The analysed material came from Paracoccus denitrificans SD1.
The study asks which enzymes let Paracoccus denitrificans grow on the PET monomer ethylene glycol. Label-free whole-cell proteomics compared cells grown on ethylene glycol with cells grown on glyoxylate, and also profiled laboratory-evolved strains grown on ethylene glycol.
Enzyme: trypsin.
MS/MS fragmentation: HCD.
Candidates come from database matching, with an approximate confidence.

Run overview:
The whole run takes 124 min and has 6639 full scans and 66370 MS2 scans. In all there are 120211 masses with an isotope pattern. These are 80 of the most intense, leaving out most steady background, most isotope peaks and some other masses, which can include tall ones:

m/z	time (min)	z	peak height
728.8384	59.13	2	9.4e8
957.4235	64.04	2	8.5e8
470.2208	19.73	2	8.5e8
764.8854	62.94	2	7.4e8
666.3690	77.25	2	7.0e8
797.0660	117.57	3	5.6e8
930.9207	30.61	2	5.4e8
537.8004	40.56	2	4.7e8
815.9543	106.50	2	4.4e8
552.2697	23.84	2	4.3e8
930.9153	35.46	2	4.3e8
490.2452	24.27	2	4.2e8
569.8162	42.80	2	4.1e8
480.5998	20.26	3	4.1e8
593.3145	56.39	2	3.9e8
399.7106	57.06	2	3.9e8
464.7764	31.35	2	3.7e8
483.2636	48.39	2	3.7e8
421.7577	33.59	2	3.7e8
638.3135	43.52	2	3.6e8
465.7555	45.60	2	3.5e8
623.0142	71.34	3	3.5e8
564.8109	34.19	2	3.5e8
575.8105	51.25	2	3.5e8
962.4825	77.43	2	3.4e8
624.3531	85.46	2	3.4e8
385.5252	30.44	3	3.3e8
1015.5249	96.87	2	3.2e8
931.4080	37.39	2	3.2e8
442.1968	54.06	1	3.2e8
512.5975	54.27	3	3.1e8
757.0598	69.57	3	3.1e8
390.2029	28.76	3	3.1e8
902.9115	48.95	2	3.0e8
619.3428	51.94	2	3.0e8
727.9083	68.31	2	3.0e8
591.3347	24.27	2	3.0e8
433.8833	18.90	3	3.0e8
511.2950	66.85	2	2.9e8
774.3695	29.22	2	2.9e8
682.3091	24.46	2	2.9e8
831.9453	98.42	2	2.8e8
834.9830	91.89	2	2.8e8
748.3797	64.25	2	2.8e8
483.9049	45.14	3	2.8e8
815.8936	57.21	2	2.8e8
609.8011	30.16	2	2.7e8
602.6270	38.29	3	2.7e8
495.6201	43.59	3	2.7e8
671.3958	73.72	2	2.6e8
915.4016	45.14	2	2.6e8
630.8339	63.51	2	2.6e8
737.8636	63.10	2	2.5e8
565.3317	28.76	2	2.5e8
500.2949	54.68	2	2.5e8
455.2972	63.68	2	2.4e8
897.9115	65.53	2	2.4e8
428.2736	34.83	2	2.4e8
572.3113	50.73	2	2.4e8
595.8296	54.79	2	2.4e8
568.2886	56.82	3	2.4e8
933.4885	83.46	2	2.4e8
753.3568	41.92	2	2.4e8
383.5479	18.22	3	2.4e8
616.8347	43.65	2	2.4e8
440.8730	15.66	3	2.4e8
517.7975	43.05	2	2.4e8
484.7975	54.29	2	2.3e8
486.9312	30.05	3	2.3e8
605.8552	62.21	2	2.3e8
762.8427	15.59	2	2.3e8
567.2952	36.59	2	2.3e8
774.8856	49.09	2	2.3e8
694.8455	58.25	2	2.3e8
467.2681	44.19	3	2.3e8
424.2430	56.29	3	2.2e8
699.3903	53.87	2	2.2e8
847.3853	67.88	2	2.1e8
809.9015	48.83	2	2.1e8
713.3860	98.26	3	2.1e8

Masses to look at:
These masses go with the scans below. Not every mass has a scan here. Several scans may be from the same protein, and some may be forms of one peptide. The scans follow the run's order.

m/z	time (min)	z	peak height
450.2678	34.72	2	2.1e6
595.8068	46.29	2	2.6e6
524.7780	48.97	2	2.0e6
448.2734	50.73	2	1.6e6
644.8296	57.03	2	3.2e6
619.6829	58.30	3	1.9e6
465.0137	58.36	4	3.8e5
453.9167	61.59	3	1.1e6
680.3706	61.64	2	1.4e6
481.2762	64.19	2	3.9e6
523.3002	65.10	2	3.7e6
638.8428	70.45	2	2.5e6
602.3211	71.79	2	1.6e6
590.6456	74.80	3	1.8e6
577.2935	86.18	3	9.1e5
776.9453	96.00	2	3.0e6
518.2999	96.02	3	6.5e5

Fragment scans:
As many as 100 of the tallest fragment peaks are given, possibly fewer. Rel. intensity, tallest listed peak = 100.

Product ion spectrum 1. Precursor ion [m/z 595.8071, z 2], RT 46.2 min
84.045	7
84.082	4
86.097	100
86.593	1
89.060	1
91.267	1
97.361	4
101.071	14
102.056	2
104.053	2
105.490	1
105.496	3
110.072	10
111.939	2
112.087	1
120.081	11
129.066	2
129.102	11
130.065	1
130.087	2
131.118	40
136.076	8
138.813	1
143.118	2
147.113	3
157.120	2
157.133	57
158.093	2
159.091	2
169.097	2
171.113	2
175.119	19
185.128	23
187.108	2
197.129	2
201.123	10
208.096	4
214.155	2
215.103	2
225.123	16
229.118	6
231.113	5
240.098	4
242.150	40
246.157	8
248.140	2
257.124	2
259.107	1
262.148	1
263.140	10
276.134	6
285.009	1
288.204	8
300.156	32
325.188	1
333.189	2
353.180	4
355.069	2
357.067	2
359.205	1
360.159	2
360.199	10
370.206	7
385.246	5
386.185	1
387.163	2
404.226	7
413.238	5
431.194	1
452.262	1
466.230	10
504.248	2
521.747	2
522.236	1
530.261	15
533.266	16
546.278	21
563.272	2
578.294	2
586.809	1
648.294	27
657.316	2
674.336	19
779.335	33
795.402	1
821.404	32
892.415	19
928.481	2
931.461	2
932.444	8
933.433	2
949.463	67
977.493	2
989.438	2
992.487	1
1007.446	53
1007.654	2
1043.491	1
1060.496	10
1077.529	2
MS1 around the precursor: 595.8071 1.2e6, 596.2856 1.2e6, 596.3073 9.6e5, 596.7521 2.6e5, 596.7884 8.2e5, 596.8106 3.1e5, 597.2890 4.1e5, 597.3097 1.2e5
Matched peaks: y1 = 175.119 | y2 = 246.157 | y3 = 360.199 | y4 = 546.278 | y5 = 674.336 | y6 = 821.404 | y7 = 949.463 | y8 = 1077.529 | b2 = 242.150 | b3 = 370.206 | y1-17 = 158.093 | y5-17 = 657.316 | y7-17 = 932.444 | y8-17 = 1060.496 | b2-17 = 225.123 | b3-17 = 353.180 | a2 = 214.155 | int(QF-28) = 248.140 | int(QQ) = 257.124 | int(QF) = 276.134 | imm(Q-17) = 84.045 | imm(L/I) = 86.097 | imm(Q) = 101.071 | imm(R-17) = 112.087 | imm(F) = 120.081 | imm(W) = 159.091
Matches: {"LQQFQWNAR": "99%"}
Another precursor seems to contribute: AIDLMDEAASR, charge 2, m/z 596.29; its peaks: b2 = 185.128 | y2 = 262.148 | b3 = 300.156 | y3 = 333.189 | y4 = 404.226 | b4 = 413.238 | y5 = 533.266 | y6 = 648.294 | y7 = 779.335 | y8 = 892.415 | y9 = 1007.446

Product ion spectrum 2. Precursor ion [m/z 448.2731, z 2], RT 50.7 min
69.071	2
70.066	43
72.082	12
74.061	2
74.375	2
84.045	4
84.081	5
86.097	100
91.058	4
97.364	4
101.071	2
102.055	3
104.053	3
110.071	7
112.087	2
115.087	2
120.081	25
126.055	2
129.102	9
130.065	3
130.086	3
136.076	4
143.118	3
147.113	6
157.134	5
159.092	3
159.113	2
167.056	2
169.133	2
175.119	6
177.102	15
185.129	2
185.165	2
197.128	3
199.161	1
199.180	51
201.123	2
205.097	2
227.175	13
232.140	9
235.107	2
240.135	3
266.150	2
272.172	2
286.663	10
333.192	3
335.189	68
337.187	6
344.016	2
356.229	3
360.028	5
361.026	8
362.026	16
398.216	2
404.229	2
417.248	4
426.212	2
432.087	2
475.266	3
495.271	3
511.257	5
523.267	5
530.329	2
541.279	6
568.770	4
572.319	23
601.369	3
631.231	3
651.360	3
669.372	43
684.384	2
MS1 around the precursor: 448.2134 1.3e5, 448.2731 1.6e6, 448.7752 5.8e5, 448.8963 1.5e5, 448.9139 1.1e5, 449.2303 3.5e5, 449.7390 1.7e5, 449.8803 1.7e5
Matched peaks: y1 = 147.113 | y2 = 333.192 | y3 = 404.229 | y4 = 475.266 | y5 = 572.319 | y5^2 = 286.663 | y6 = 669.372 | y6^2 = 335.189 | b2 = 227.175 | y1-18 = 129.102 | y1-17 = 130.086 | a2 = 199.180 | int(PAA) = 240.135 | int(PPA) = 266.150 | int(PPAA) = 337.187 | int(PAAW) = 426.212 | int(PPAAW) = 523.267 | imm(P) = 70.066 | imm(K-17) = 84.081 | imm(L/I) = 86.097 | imm(W) = 159.092
Matches: {"LLPPAAWK": "99%"}

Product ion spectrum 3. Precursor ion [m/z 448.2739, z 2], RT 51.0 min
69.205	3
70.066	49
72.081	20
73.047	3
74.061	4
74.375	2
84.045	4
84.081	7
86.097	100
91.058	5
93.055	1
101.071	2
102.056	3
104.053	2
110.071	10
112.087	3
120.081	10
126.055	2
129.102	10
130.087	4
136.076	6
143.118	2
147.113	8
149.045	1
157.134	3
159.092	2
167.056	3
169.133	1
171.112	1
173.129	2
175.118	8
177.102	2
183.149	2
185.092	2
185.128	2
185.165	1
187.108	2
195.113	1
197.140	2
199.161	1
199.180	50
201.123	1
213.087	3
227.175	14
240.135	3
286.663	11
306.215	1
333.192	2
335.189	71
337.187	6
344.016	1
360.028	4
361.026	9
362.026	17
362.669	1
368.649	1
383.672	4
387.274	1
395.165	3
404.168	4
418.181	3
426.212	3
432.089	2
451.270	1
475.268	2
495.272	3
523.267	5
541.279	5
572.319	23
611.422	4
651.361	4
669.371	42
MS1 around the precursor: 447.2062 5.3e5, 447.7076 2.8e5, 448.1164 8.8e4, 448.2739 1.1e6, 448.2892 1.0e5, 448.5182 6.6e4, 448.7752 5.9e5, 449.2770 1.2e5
Same precursor as scan 2 and at about the same time. Shared peaks include scan 2's b2, y1, y2, y4, y5, y5^2, y6 and y6^2.
Matched peaks: y1 = 147.113 | y2 = 333.192 | y4 = 475.268 | y5 = 572.319 | y5^2 = 286.663 | y6 = 669.371 | y6^2 = 335.189 | b2 = 227.175 | y1-18 = 129.102 | y1-17 = 130.087 | b3-18 = 306.215 | a2 = 199.180 | int(PP) = 195.113 | int(PAA) = 240.135 | int(PPAA) = 337.187 | int(PAAW) = 426.212 | int(PPAAW) = 523.267 | imm(P) = 70.066 | imm(K-17) = 84.081 | imm(L/I) = 86.097 | imm(W) = 159.092
Matches: {"LLPPAAWK": "99%"}

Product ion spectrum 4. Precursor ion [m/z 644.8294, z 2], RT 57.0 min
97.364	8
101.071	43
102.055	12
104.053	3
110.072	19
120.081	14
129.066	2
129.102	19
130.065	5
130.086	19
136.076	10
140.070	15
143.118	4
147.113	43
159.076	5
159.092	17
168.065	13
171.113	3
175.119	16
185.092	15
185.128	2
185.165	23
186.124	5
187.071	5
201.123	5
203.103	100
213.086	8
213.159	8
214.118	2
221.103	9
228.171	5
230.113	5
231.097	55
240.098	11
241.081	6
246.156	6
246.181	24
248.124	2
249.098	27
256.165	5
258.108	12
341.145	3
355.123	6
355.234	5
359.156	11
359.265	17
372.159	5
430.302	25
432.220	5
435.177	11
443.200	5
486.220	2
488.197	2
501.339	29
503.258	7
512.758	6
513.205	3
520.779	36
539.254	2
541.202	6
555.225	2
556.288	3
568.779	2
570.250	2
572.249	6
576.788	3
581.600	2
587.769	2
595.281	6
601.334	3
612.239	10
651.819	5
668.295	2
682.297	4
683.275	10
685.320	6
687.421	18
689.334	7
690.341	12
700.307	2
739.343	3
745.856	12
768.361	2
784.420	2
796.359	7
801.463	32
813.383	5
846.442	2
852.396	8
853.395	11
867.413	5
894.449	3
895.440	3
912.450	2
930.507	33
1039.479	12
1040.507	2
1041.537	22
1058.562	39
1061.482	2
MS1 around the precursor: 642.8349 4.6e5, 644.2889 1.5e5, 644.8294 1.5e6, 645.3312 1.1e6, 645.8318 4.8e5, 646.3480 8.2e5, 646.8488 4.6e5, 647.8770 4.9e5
Matched peaks: y1 = 147.113 | y2 = 246.181 | y3 = 359.265 | y4 = 430.302 | y5 = 501.339 | y6 = 687.421 | y7 = 801.463 | y8 = 930.507 | y9 = 1058.562 | b2 = 231.097 | b3 = 359.156 | b4 = 488.197 | y1-18 = 129.102 | y1-17 = 130.086 | y2-18 = 228.171 | y9-17 = 1041.537 | y9-18^2 = 520.779 | b2-18 = 213.086 | b3-18 = 341.145 | a2 = 203.103 | int(AL) = 185.128 | int(LV-28) = 185.165 | int(LV) = 213.159 | int(EQ-28) = 230.113 | int(EQ-18) = 240.098 | int(AAL) = 256.165 | int(EQ) = 258.108 | int(AALV) = 355.234 | int(NWAA) = 443.200 | imm(Q) = 101.071 | imm(E) = 102.055 | imm(W) = 159.092
Matches: {"TEQENWAALVK": "99%"}

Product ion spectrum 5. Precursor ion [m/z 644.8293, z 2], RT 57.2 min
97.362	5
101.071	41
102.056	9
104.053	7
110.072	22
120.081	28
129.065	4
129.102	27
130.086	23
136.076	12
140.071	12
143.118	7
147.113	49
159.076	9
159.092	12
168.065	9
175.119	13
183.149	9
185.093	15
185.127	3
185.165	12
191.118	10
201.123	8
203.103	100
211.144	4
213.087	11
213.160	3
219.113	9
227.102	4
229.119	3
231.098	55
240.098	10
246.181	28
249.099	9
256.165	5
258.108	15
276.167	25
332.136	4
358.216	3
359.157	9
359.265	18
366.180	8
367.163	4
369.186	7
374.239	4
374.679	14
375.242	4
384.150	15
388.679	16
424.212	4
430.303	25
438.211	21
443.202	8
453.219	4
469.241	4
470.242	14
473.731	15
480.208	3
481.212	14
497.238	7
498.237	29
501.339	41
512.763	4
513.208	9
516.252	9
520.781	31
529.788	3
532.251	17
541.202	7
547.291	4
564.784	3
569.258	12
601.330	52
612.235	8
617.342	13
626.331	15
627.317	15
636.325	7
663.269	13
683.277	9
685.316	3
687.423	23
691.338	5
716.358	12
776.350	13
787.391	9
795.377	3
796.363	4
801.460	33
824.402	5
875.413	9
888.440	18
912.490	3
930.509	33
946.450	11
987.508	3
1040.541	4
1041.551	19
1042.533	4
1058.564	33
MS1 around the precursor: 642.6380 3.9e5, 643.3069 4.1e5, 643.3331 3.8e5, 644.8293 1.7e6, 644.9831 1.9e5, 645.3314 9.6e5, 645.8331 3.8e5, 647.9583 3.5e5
Same precursor as scan 4 and at about the same time. Recurring here: that scan's y2, y3, y4, y5, y6, y7, y8 and y9.
Matched peaks: y1 = 147.113 | y2 = 246.181 | y3 = 359.265 | y4 = 430.303 | y5 = 501.339 | y6 = 687.423 | y7 = 801.460 | y8 = 930.509 | y9 = 1058.564 | y9^2 = 529.788 | b2 = 231.098 | b3 = 359.157 | y1-18 = 129.102 | y1-17 = 130.086 | y8-18 = 912.490 | y9-18 = 1040.541 | y9-17 = 1041.551 | y9-18^2 = 520.781 | b2-18 = 213.087 | a2 = 203.103 | precursor-17^2 = 636.325 | int(AL) = 185.127 | int(LV-28) = 185.165 | int(LV) = 213.160 | int(EQ-18) = 240.098 | int(AAL) = 256.165 | int(EQ) = 258.108 | int(NWAA) = 443.202 | imm(Q) = 101.071 | imm(E) = 102.056 | imm(W) = 159.092
Matches: {"TEQENWAALVK": "99%"}

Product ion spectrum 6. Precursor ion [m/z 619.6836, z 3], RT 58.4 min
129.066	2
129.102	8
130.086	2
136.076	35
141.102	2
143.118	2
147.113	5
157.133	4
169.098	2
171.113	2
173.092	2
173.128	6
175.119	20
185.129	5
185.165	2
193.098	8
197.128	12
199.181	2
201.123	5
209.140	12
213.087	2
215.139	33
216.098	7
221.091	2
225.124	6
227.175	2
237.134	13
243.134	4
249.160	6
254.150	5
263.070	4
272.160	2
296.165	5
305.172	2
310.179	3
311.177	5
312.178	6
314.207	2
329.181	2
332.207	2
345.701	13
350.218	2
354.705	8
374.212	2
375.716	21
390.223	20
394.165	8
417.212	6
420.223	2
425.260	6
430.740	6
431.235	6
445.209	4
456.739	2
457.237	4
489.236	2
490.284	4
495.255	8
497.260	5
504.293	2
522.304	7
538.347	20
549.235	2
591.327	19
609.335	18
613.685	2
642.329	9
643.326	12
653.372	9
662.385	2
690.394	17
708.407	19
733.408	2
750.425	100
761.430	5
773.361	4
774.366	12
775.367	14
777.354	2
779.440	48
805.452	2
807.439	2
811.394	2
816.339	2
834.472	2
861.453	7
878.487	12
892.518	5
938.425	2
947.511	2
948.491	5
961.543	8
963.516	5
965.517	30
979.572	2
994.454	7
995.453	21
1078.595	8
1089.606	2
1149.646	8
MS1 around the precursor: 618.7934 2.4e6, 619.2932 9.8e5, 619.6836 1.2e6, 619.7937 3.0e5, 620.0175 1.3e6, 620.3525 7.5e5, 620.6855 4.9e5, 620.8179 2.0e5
Matched peaks: y1 = 175.119 | y2 = 312.178 | y3 = 425.260 | y4 = 538.347 | y5 = 653.372 | y6 = 750.425 | y6^2 = 375.716 | y7 = 878.487 | y8 = 965.517 | y9 = 1078.595 | y10 = 1149.646 | b2 = 237.134 | b3 = 350.218 | b5 = 522.304 | b6 = 609.335 | b6^2 = 305.172 | b7 = 708.407 | b7^2 = 354.705 | b8 = 779.440 | b8^2 = 390.223 | b9 = 892.518 | b10^2 = 490.284 | y6-17 = 733.408 | y7-17 = 861.453 | y7-18^2 = 430.740 | y7-17^2 = 431.235 | y8-18 = 947.511 | y8-17 = 948.491 | b3-18 = 332.207 | b5-18 = 504.293 | b6-18 = 591.327 | b6-18^2 = 296.165 | b7-18 = 690.394 | b7-18^2 = 345.701 | b8-18 = 761.430 | b10-18 = 961.543 | b11-18 = 1089.606 | a2 = 209.140 | precursor-18^3 = 613.685 | int(VA-28) = 143.118 | int(AL-28) = 157.133 | int(VA) = 171.113 | int(TA) = 173.092 | int(LS-28) = 173.128 | int(AL) = 185.129 | int(LT-18) = 197.128 | int(LL-28) = 199.181 | int(LS) = 201.123 | int(PD) = 213.087 | int(LT) = 215.139 | int(SQ) = 216.098 | int(LL) = 227.175 | int(ALS-18) = 254.150 | int(ALS) = 272.160 | int(VLT) = 314.207 | int(LSQ) = 329.181
Matches: {"HVLTASVALSQPDLLHR": "99%"}

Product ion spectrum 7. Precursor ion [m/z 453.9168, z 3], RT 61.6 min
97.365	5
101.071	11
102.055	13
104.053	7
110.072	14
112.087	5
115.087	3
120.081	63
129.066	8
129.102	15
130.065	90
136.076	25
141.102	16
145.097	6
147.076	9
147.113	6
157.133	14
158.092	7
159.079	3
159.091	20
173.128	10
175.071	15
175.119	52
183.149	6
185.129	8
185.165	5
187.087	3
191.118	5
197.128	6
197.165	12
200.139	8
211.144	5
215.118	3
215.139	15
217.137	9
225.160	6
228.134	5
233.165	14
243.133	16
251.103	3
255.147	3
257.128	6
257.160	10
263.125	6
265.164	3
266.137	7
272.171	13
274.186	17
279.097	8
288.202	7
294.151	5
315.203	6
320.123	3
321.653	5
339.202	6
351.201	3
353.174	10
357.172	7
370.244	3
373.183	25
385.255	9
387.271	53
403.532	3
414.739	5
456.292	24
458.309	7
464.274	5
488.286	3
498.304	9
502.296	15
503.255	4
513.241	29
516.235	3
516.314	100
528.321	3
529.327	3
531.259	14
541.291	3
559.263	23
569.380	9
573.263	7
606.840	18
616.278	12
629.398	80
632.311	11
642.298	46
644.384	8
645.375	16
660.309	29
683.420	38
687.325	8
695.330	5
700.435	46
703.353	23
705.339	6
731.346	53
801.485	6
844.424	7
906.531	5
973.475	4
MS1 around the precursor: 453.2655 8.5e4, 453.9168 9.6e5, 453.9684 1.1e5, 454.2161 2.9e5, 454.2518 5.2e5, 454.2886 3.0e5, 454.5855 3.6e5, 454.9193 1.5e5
Matched peaks: y1 = 175.119 | y2 = 274.186 | y3 = 387.271 | y4 = 516.314 | y5 = 629.398 | y5^2 = 315.203 | y6 = 700.435 | y7 = 801.485 | b3 = 373.183 | b4 = 559.263 | b5 = 660.309 | b6 = 731.346 | b7 = 844.424 | b8 = 973.475 | y1-17 = 158.092 | y2-17 = 257.160 | y3-17 = 370.244 | y4-18 = 498.304 | b5-18 = 642.298 | b5-18^2 = 321.653 | b6-18^2 = 357.172 | a5 = 632.311 | a6 = 703.353 | int(AL-28) = 157.133 | int(AL) = 185.129 | int(LE-28) = 215.139 | int(LE) = 243.133 | imm(E) = 102.055 | imm(R-17) = 112.087 | imm(W) = 159.091
Matches: {"RSEWTALEIVR": "99%"}

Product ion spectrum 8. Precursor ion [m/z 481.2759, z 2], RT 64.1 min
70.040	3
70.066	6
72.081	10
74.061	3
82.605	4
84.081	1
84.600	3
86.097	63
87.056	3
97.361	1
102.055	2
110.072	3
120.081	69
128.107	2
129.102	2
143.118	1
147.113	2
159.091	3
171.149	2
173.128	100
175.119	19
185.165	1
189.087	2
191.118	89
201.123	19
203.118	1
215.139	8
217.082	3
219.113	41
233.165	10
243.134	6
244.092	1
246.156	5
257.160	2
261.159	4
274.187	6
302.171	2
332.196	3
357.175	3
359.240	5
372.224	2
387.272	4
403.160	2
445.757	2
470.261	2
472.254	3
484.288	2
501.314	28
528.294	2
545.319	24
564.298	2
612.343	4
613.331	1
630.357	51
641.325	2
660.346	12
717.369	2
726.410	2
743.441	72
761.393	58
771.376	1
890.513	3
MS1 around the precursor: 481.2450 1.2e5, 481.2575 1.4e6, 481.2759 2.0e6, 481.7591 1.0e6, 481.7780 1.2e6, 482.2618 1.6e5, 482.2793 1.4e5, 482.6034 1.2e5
Matched peaks: y1 = 175.119 | y2 = 274.187 | y3 = 387.272 | y4 = 501.314 | y5 = 630.357 | y6 = 743.441 | y6^2 = 372.224 | y7 = 890.513 | y7^2 = 445.757 | b2 = 219.113 | b3 = 332.196 | y2-17 = 257.160 | y4-17 = 484.288 | y5-18 = 612.343 | y5-17 = 613.331 | y6-17 = 726.410 | a2 = 191.118 | int(LE-28) = 215.139 | int(FL-28) = 233.165 | int(LE) = 243.134 | int(EN) = 244.092 | int(FL) = 261.159 | int(LEN) = 357.175 | int(LENL) = 470.261 | imm(V) = 72.081 | imm(L/I) = 86.097 | imm(N) = 87.056 | imm(E) = 102.055 | imm(F) = 120.081
Matches: {"AFLENLVR": "99%"}

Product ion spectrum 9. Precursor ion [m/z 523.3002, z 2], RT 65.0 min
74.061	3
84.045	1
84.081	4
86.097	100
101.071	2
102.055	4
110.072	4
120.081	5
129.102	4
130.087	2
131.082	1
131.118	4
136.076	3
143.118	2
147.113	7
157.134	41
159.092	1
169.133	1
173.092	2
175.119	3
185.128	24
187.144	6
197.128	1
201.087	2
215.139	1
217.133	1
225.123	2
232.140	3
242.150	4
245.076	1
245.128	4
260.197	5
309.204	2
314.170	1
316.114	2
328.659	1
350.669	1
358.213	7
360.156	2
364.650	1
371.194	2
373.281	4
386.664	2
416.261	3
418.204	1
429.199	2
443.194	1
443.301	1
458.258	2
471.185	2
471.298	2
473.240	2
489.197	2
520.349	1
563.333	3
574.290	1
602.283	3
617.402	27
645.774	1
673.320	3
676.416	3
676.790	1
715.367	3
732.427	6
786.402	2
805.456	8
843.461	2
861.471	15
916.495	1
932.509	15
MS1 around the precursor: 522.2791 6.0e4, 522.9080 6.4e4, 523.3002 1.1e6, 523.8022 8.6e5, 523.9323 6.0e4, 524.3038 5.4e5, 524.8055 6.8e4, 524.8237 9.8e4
Matched peaks: y1 = 147.113 | y2 = 260.197 | y3 = 373.281 | y4 = 520.349 | y5 = 617.402 | y5^2 = 309.204 | y6 = 732.427 | y7 = 861.471 | y8 = 932.509 | b2 = 185.128 | b3 = 314.170 | b4 = 429.199 | b6 = 673.320 | b7 = 786.402 | y1-18 = 129.102 | y1-17 = 130.087 | y7-18 = 843.461 | a2 = 157.134 | int(AE-28) = 173.092 | int(AE) = 201.087 | int(PF-28) = 217.133 | int(ED) = 245.076 | int(PF) = 245.128 | int(AED) = 316.114 | int(PFL) = 358.213 | int(DPF) = 360.156 | int(PFLL) = 471.298 | int(DPFL) = 473.240 | int(EDPF) = 489.197 | imm(E-18) = 84.045 | imm(K-17) = 84.081 | imm(L/I) = 86.097 | imm(E) = 102.055 | imm(F) = 120.081
Matches: {"LAEDPFLLK": "99%"}

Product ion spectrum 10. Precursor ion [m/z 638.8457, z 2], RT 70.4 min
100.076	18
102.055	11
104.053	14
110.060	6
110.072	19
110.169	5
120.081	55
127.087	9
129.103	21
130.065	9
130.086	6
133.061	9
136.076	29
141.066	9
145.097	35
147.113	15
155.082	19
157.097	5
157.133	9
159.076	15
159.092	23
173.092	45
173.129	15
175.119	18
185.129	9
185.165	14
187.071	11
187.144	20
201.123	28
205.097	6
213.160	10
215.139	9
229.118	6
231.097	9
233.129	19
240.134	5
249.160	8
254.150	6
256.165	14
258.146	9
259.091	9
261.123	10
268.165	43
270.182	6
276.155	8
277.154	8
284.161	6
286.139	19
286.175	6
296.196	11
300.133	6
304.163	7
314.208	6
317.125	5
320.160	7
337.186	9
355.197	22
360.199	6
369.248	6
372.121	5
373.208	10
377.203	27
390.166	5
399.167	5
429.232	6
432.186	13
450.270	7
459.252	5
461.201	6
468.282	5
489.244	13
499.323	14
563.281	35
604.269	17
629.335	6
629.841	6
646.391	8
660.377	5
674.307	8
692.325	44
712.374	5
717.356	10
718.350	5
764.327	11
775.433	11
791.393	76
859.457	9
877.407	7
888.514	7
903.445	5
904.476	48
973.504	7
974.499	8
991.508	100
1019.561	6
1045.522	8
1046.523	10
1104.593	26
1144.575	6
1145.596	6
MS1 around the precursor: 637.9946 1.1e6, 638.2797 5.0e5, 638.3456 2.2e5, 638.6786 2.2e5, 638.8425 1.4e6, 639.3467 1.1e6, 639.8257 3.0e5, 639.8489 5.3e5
Matched peaks: y1 = 147.113 | y2 = 276.155 | y3 = 377.203 | y4 = 563.281 | y5 = 692.325 | y6 = 791.393 | y7 = 904.476 | y8 = 991.508 | y9 = 1104.593 | b2 = 173.092 | b3 = 286.175 | b4 = 373.208 | y1-18 = 129.103 | y1-17 = 130.086 | y2-18 = 258.146 | y5-18 = 674.307 | y8-18 = 973.504 | b2-18 = 155.082 | b3-18 = 268.165 | b4-18 = 355.197 | b5-18 = 468.282 | a2 = 145.097 | precursor-18^2 = 629.841 | int(LS-28) = 173.129 | int(LV-28) = 185.165 | int(TL-28) = 187.144 | int(LS) = 201.123 | int(LV) = 213.160 | int(TL) = 215.139 | int(VE) = 229.118 | int(TE) = 231.097 | int(LSL-18) = 296.196 | int(LSL) = 314.208 | int(SLVE) = 429.232 | imm(E) = 102.055 | imm(W) = 159.092 | y8-18+i = 974.499
Matches: {"ATLSLVEWTEK": "90%"}
Another precursor seems to contribute: EEMLEFPGVVK, charge 2, m/z 639.32; its peaks: b2 = 259.091 | y5 = 499.323 | y6 = 646.391 | y7 = 775.433 | y8 = 888.514 | y9 = 1019.561

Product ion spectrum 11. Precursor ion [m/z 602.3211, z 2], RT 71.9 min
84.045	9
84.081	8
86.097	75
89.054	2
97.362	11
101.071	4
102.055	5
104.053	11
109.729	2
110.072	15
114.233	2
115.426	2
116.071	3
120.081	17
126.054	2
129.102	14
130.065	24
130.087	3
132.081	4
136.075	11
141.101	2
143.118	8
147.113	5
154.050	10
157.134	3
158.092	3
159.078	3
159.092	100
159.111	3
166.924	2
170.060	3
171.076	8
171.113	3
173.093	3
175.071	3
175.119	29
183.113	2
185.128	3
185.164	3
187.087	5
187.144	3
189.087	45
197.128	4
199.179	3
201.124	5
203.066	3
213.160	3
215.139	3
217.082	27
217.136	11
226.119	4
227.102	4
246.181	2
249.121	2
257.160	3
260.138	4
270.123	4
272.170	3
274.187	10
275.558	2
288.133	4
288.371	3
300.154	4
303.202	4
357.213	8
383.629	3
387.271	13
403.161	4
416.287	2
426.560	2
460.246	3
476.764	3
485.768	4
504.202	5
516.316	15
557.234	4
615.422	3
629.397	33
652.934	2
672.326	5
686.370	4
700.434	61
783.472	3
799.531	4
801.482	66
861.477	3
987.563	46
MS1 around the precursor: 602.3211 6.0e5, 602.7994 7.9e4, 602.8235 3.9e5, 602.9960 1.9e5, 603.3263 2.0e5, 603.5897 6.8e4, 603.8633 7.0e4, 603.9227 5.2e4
Against scan 7, this peptide measures about 156.10 Da lighter. Shared peaks include scan 7's y1, y2, y3, y4, y5, y6 and y7. Moved by the same mass: that scan's b3 to 217.082 (b2 here), b4 to 403.161 (b3 here).
Matched peaks: y1 = 175.119 | y2 = 274.187 | y3 = 387.271 | y4 = 516.316 | y5 = 629.397 | y6 = 700.434 | y7 = 801.482 | y8 = 987.563 | b2 = 217.082 | b3 = 403.161 | y1-17 = 158.092 | y2-17 = 257.160 | y7-18 = 783.472 | y8-17^2 = 485.768 | b5-18 = 557.234 | a2 = 189.087 | int(AL-28) = 157.134 | int(TA) = 173.093 | int(AL) = 185.128 | int(IV-28) = 185.164 | int(IV) = 213.160 | int(WT-28) = 260.138 | int(WT-18) = 270.123 | int(WT) = 288.133 | imm(E-18) = 84.045 | imm(L/I) = 86.097 | imm(E) = 102.055 | imm(W) = 159.092
Matches: {"SEWTALEIVR": "99%"}

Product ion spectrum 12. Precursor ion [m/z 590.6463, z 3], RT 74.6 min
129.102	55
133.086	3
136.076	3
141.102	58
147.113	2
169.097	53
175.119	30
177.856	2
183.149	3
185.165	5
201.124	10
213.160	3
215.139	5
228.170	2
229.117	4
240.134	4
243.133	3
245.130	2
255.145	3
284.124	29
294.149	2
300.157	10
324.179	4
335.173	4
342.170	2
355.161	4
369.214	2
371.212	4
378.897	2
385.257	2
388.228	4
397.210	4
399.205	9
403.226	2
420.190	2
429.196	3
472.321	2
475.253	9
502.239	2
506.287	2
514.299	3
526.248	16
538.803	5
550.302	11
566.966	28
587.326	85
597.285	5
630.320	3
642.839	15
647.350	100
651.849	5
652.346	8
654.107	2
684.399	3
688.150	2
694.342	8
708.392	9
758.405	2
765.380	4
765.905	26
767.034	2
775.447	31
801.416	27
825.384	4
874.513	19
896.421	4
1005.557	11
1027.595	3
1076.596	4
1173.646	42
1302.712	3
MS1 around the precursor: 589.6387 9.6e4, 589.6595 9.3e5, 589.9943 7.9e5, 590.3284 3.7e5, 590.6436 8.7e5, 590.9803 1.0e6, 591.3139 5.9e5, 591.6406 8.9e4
Matched peaks: y1 = 175.119 | y3 = 403.226 | y4 = 550.302 | y5 = 647.350 | y5^2 = 324.179 | y6 = 775.447 | y6^2 = 388.228 | y7 = 874.513 | y8 = 1005.557 | y9 = 1076.596 | y9^2 = 538.803 | y10 = 1173.646 | y10^2 = 587.326 | y11^2 = 651.849 | y12^2 = 708.392 | y13^2 = 765.905 | y14^2 = 801.416 | y15^3 = 566.966 | b2 = 169.097 | b3 = 240.134 | b4 = 355.161 | b6 = 597.285 | b7 = 694.342 | b8 = 765.380 | b9 = 896.421 | y5-17 = 630.320 | y11-18^2 = 642.839 | a2 = 141.102 | int(DL-28) = 201.124 | int(LE-28) = 215.139 | int(VK) = 228.170 | int(DL) = 229.117 | int(LE) = 243.133 | int(PF) = 245.130 | int(PAD) = 284.124 | int(ADL) = 300.157 | int(PADL) = 397.210 | int(PAMV) = 399.205 | int(ADLE) = 429.196 | int(PADLE) = 526.248
Matches: {"APADLEPAMVKPFLDR": "99%"}

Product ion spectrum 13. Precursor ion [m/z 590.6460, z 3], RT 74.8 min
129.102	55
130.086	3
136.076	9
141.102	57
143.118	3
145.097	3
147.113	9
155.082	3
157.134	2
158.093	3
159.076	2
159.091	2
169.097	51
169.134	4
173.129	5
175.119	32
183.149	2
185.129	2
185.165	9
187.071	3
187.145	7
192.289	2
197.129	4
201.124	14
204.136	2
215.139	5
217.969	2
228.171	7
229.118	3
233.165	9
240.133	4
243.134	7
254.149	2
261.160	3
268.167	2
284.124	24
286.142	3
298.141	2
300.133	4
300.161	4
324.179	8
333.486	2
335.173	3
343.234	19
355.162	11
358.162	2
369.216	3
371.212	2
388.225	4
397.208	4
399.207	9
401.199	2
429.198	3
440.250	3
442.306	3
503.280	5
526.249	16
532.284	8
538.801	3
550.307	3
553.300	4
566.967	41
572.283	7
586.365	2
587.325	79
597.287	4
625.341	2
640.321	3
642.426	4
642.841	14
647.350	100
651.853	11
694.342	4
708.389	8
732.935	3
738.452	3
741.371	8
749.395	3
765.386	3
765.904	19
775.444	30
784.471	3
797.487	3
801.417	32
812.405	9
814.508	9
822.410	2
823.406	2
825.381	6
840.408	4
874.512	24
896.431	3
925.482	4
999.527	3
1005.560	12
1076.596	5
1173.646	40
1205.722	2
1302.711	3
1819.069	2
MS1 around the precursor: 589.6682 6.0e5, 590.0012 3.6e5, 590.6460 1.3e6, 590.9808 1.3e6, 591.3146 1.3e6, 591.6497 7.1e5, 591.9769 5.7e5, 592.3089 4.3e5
The same precursor as scan 12 and at about the same time. The peaks in common include scan 12's y9^2, y10, y10^2, y11^2, y12^2, y13^2, y14^2 and y15^3.
Matched peaks: y1 = 175.119 | y4 = 550.307 | y5 = 647.350 | y5^2 = 324.179 | y6 = 775.444 | y6^2 = 388.225 | y7 = 874.512 | y8 = 1005.560 | y8^2 = 503.280 | y9 = 1076.596 | y9^2 = 538.801 | y10 = 1173.646 | y10^2 = 587.325 | y11^2 = 651.853 | y12^2 = 708.389 | y13^2 = 765.904 | y14^2 = 801.417 | y15^3 = 566.967 | b2 = 169.097 | b3 = 240.133 | b4 = 355.162 | b6 = 597.287 | b7 = 694.342 | b8 = 765.386 | b9 = 896.431 | y1-17 = 158.093 | y4-18 = 532.284 | y11-18^2 = 642.841 | b11-18^2 = 553.300 | a2 = 141.102 | int(AD-28) = 159.076 | int(AD) = 187.071 | int(DL-28) = 201.124 | int(LE-28) = 215.139 | int(VK) = 228.171 | int(DL) = 229.118 | int(FL-28) = 233.165 | int(LE) = 243.134 | int(FL) = 261.160 | int(PAD) = 284.124 | int(EPA) = 298.141 | int(DLE) = 358.162 | int(PADL) = 397.208 | int(PAMV) = 399.207 | int(ADLE) = 429.198 | int(PADLE) = 526.249
Matches: {"APADLEPAMVKPFLDR": "99%"}

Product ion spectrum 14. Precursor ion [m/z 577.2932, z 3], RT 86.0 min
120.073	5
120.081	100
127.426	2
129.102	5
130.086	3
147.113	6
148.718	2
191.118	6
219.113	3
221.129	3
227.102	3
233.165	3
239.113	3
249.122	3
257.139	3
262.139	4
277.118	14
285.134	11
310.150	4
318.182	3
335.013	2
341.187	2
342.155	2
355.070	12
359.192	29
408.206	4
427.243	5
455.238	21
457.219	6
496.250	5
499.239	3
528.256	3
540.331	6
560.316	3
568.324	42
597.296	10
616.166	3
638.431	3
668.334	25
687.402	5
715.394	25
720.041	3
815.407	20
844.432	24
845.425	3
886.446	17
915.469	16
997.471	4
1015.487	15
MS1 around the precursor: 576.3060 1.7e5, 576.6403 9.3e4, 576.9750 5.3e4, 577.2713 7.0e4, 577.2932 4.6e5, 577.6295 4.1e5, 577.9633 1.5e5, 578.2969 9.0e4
Matched peaks: y1 = 147.113 | y2 = 262.139 | y3 = 359.192 | y4 = 496.250 | y5 = 597.296 | y6 = 668.334 | y7 = 815.407 | y7^2 = 408.206 | y8 = 886.446 | y9 = 1015.487 | b2 = 285.134 | b3 = 342.155 | b4 = 455.238 | b5 = 568.324 | b6 = 715.394 | b7 = 844.432 | b8 = 915.469 | y1-18 = 129.102 | y1-17 = 130.086 | y9-18 = 997.471 | y9-18^2 = 499.239 | a2 = 257.139 | a4 = 427.243 | a5 = 540.331 | int(AF-28) = 191.118 | int(AF) = 219.113 | int(TH) = 239.113 | int(FE-28) = 249.122 | int(FE) = 277.118 | int(ATH) = 310.150 | int(FGL) = 318.182 | int(FATH) = 457.219 | imm(F) = 120.081
Matches: {"HFGLLFEAFATHPDK": "99%"}

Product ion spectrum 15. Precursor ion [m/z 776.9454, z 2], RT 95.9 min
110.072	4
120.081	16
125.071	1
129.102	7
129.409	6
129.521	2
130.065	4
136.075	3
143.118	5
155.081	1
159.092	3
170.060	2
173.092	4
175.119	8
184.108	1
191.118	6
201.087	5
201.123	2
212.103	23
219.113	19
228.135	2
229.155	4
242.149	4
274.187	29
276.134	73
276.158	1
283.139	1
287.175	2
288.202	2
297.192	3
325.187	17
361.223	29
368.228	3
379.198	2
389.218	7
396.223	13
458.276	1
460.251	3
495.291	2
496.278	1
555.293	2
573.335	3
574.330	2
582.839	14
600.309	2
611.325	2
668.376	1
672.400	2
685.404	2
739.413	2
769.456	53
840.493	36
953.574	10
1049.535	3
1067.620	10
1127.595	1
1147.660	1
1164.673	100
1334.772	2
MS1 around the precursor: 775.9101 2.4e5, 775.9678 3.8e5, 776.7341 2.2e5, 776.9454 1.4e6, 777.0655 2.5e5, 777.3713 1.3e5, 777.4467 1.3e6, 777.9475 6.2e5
Matched peaks: y1 = 175.119 | y2 = 274.187 | y4 = 460.251 | y5 = 573.335 | y6 = 672.400 | y7 = 769.456 | y8 = 840.493 | y9 = 953.574 | y10 = 1067.620 | y11^2 = 582.839 | y13 = 1334.772 | b2 = 219.113 | b3 = 276.134 | b4 = 389.218 | b6 = 600.309 | b12 = 1164.673 | y11-17^2 = 574.330 | b12-17 = 1147.660 | a2 = 191.118 | a4 = 361.223 | int(PN-28) = 184.108 | int(PN) = 212.103 | int(NI) = 228.135 | int(AGL) = 242.149 | int(LPN) = 325.187 | int(PNIA) = 396.223 | int(PVIAD) = 496.278 | imm(F) = 120.081
Matches: {"FAGLPNIAPVIADVR": "99%"}

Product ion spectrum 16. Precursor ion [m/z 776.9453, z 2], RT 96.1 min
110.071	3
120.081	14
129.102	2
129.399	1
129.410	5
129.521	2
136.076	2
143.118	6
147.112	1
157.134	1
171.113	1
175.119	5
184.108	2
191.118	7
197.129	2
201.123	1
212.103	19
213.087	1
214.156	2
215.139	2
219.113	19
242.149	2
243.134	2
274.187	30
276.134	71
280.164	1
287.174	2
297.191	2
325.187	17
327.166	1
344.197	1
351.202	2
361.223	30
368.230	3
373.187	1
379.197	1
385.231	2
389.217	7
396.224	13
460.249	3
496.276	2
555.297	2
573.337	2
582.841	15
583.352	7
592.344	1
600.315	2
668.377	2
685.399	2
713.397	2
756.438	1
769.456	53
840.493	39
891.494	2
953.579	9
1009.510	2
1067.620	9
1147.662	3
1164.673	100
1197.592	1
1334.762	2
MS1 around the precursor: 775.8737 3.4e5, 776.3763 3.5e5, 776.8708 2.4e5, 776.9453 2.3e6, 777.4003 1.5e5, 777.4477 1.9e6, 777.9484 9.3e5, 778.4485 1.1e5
Same precursor as scan 15 and at about the same time. Shared peaks include scan 15's y2, y4, y5, y7, y8, y9, y10 and y11^2.
Matched peaks: y1 = 175.119 | y2 = 274.187 | y4 = 460.249 | y5 = 573.337 | y7 = 769.456 | y7^2 = 385.231 | y8 = 840.493 | y9 = 953.579 | y10 = 1067.620 | y11^2 = 582.841 | b2 = 219.113 | b3 = 276.134 | b4 = 389.217 | b6 = 600.315 | b7 = 713.397 | b12 = 1164.673 | b12-17 = 1147.662 | a2 = 191.118 | a4 = 361.223 | a7 = 685.399 | int(GL-28) = 143.118 | int(GL) = 171.113 | int(PN-28) = 184.108 | int(PV) = 197.129 | int(PN) = 212.103 | int(AGL) = 242.149 | int(LPN) = 325.187 | int(PNIA) = 396.224 | int(PVIAD) = 496.276 | int(PNIAPV) = 592.344 | imm(F) = 120.081
Matches: {"FAGLPNIAPVIADVR": "99%"}

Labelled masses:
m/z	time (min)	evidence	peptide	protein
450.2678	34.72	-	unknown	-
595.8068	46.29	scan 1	LQQFQWNAR	Reverse transcriptase domain-containing protein (A1AZ67)
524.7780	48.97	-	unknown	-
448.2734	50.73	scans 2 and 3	LLPPAAWK	Reverse transcriptase domain-containing protein (A1AZ67)
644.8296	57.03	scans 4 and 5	TEQENWAALVK	Reverse transcriptase domain-containing protein (A1AZ67)
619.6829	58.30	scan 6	HVLTASVALSQPDLLHR	Reverse transcriptase domain-containing protein (A1AZ67)
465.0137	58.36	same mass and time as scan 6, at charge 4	HVLTASVALSQPDLLHR	Reverse transcriptase domain-containing protein (A1AZ67)
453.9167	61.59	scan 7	RSEWTALEIVR	Reverse transcriptase domain-containing protein (A1AZ67)
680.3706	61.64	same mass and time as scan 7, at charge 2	RSEWTALEIVR	Reverse transcriptase domain-containing protein (A1AZ67)
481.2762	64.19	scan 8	AFLENLVR	Reverse transcriptase domain-containing protein (A1AZ67)
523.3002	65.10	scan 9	LAEDPFLLK	Reverse transcriptase domain-containing protein (A1AZ67)
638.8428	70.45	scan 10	ATLSLVEWTEK	Reverse transcriptase domain-containing protein (A1AZ67)
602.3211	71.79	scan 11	SEWTALEIVR	Reverse transcriptase domain-containing protein (A1AZ67)
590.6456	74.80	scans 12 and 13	APADLEPAMVKPFLDR	Reverse transcriptase domain-containing protein (A1AZ67)
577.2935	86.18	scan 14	HFGLLFEAFATHPDK	Reverse transcriptase domain-containing protein (A1AZ67)
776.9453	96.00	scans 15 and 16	FAGLPNIAPVIADVR	Reverse transcriptase domain-containing protein (A1AZ67)
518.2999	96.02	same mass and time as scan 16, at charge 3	FAGLPNIAPVIADVR	Reverse transcriptase domain-containing protein (A1AZ67)

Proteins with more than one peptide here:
- Scans 1, 2, 3, 4, 5, 6, 7, 8, 9, 10, 11, 12, 13, 14, 15 and 16: 12 peptides of Reverse transcriptase domain-containing protein (Pden_0447, A1AZ67). These scans cover residues 489-504, 511-521, 523-537, 589-605, 612-619, 635-643, 740-747, 749-757, 775-789, 797-807 and 818-828 of its 1062 residues.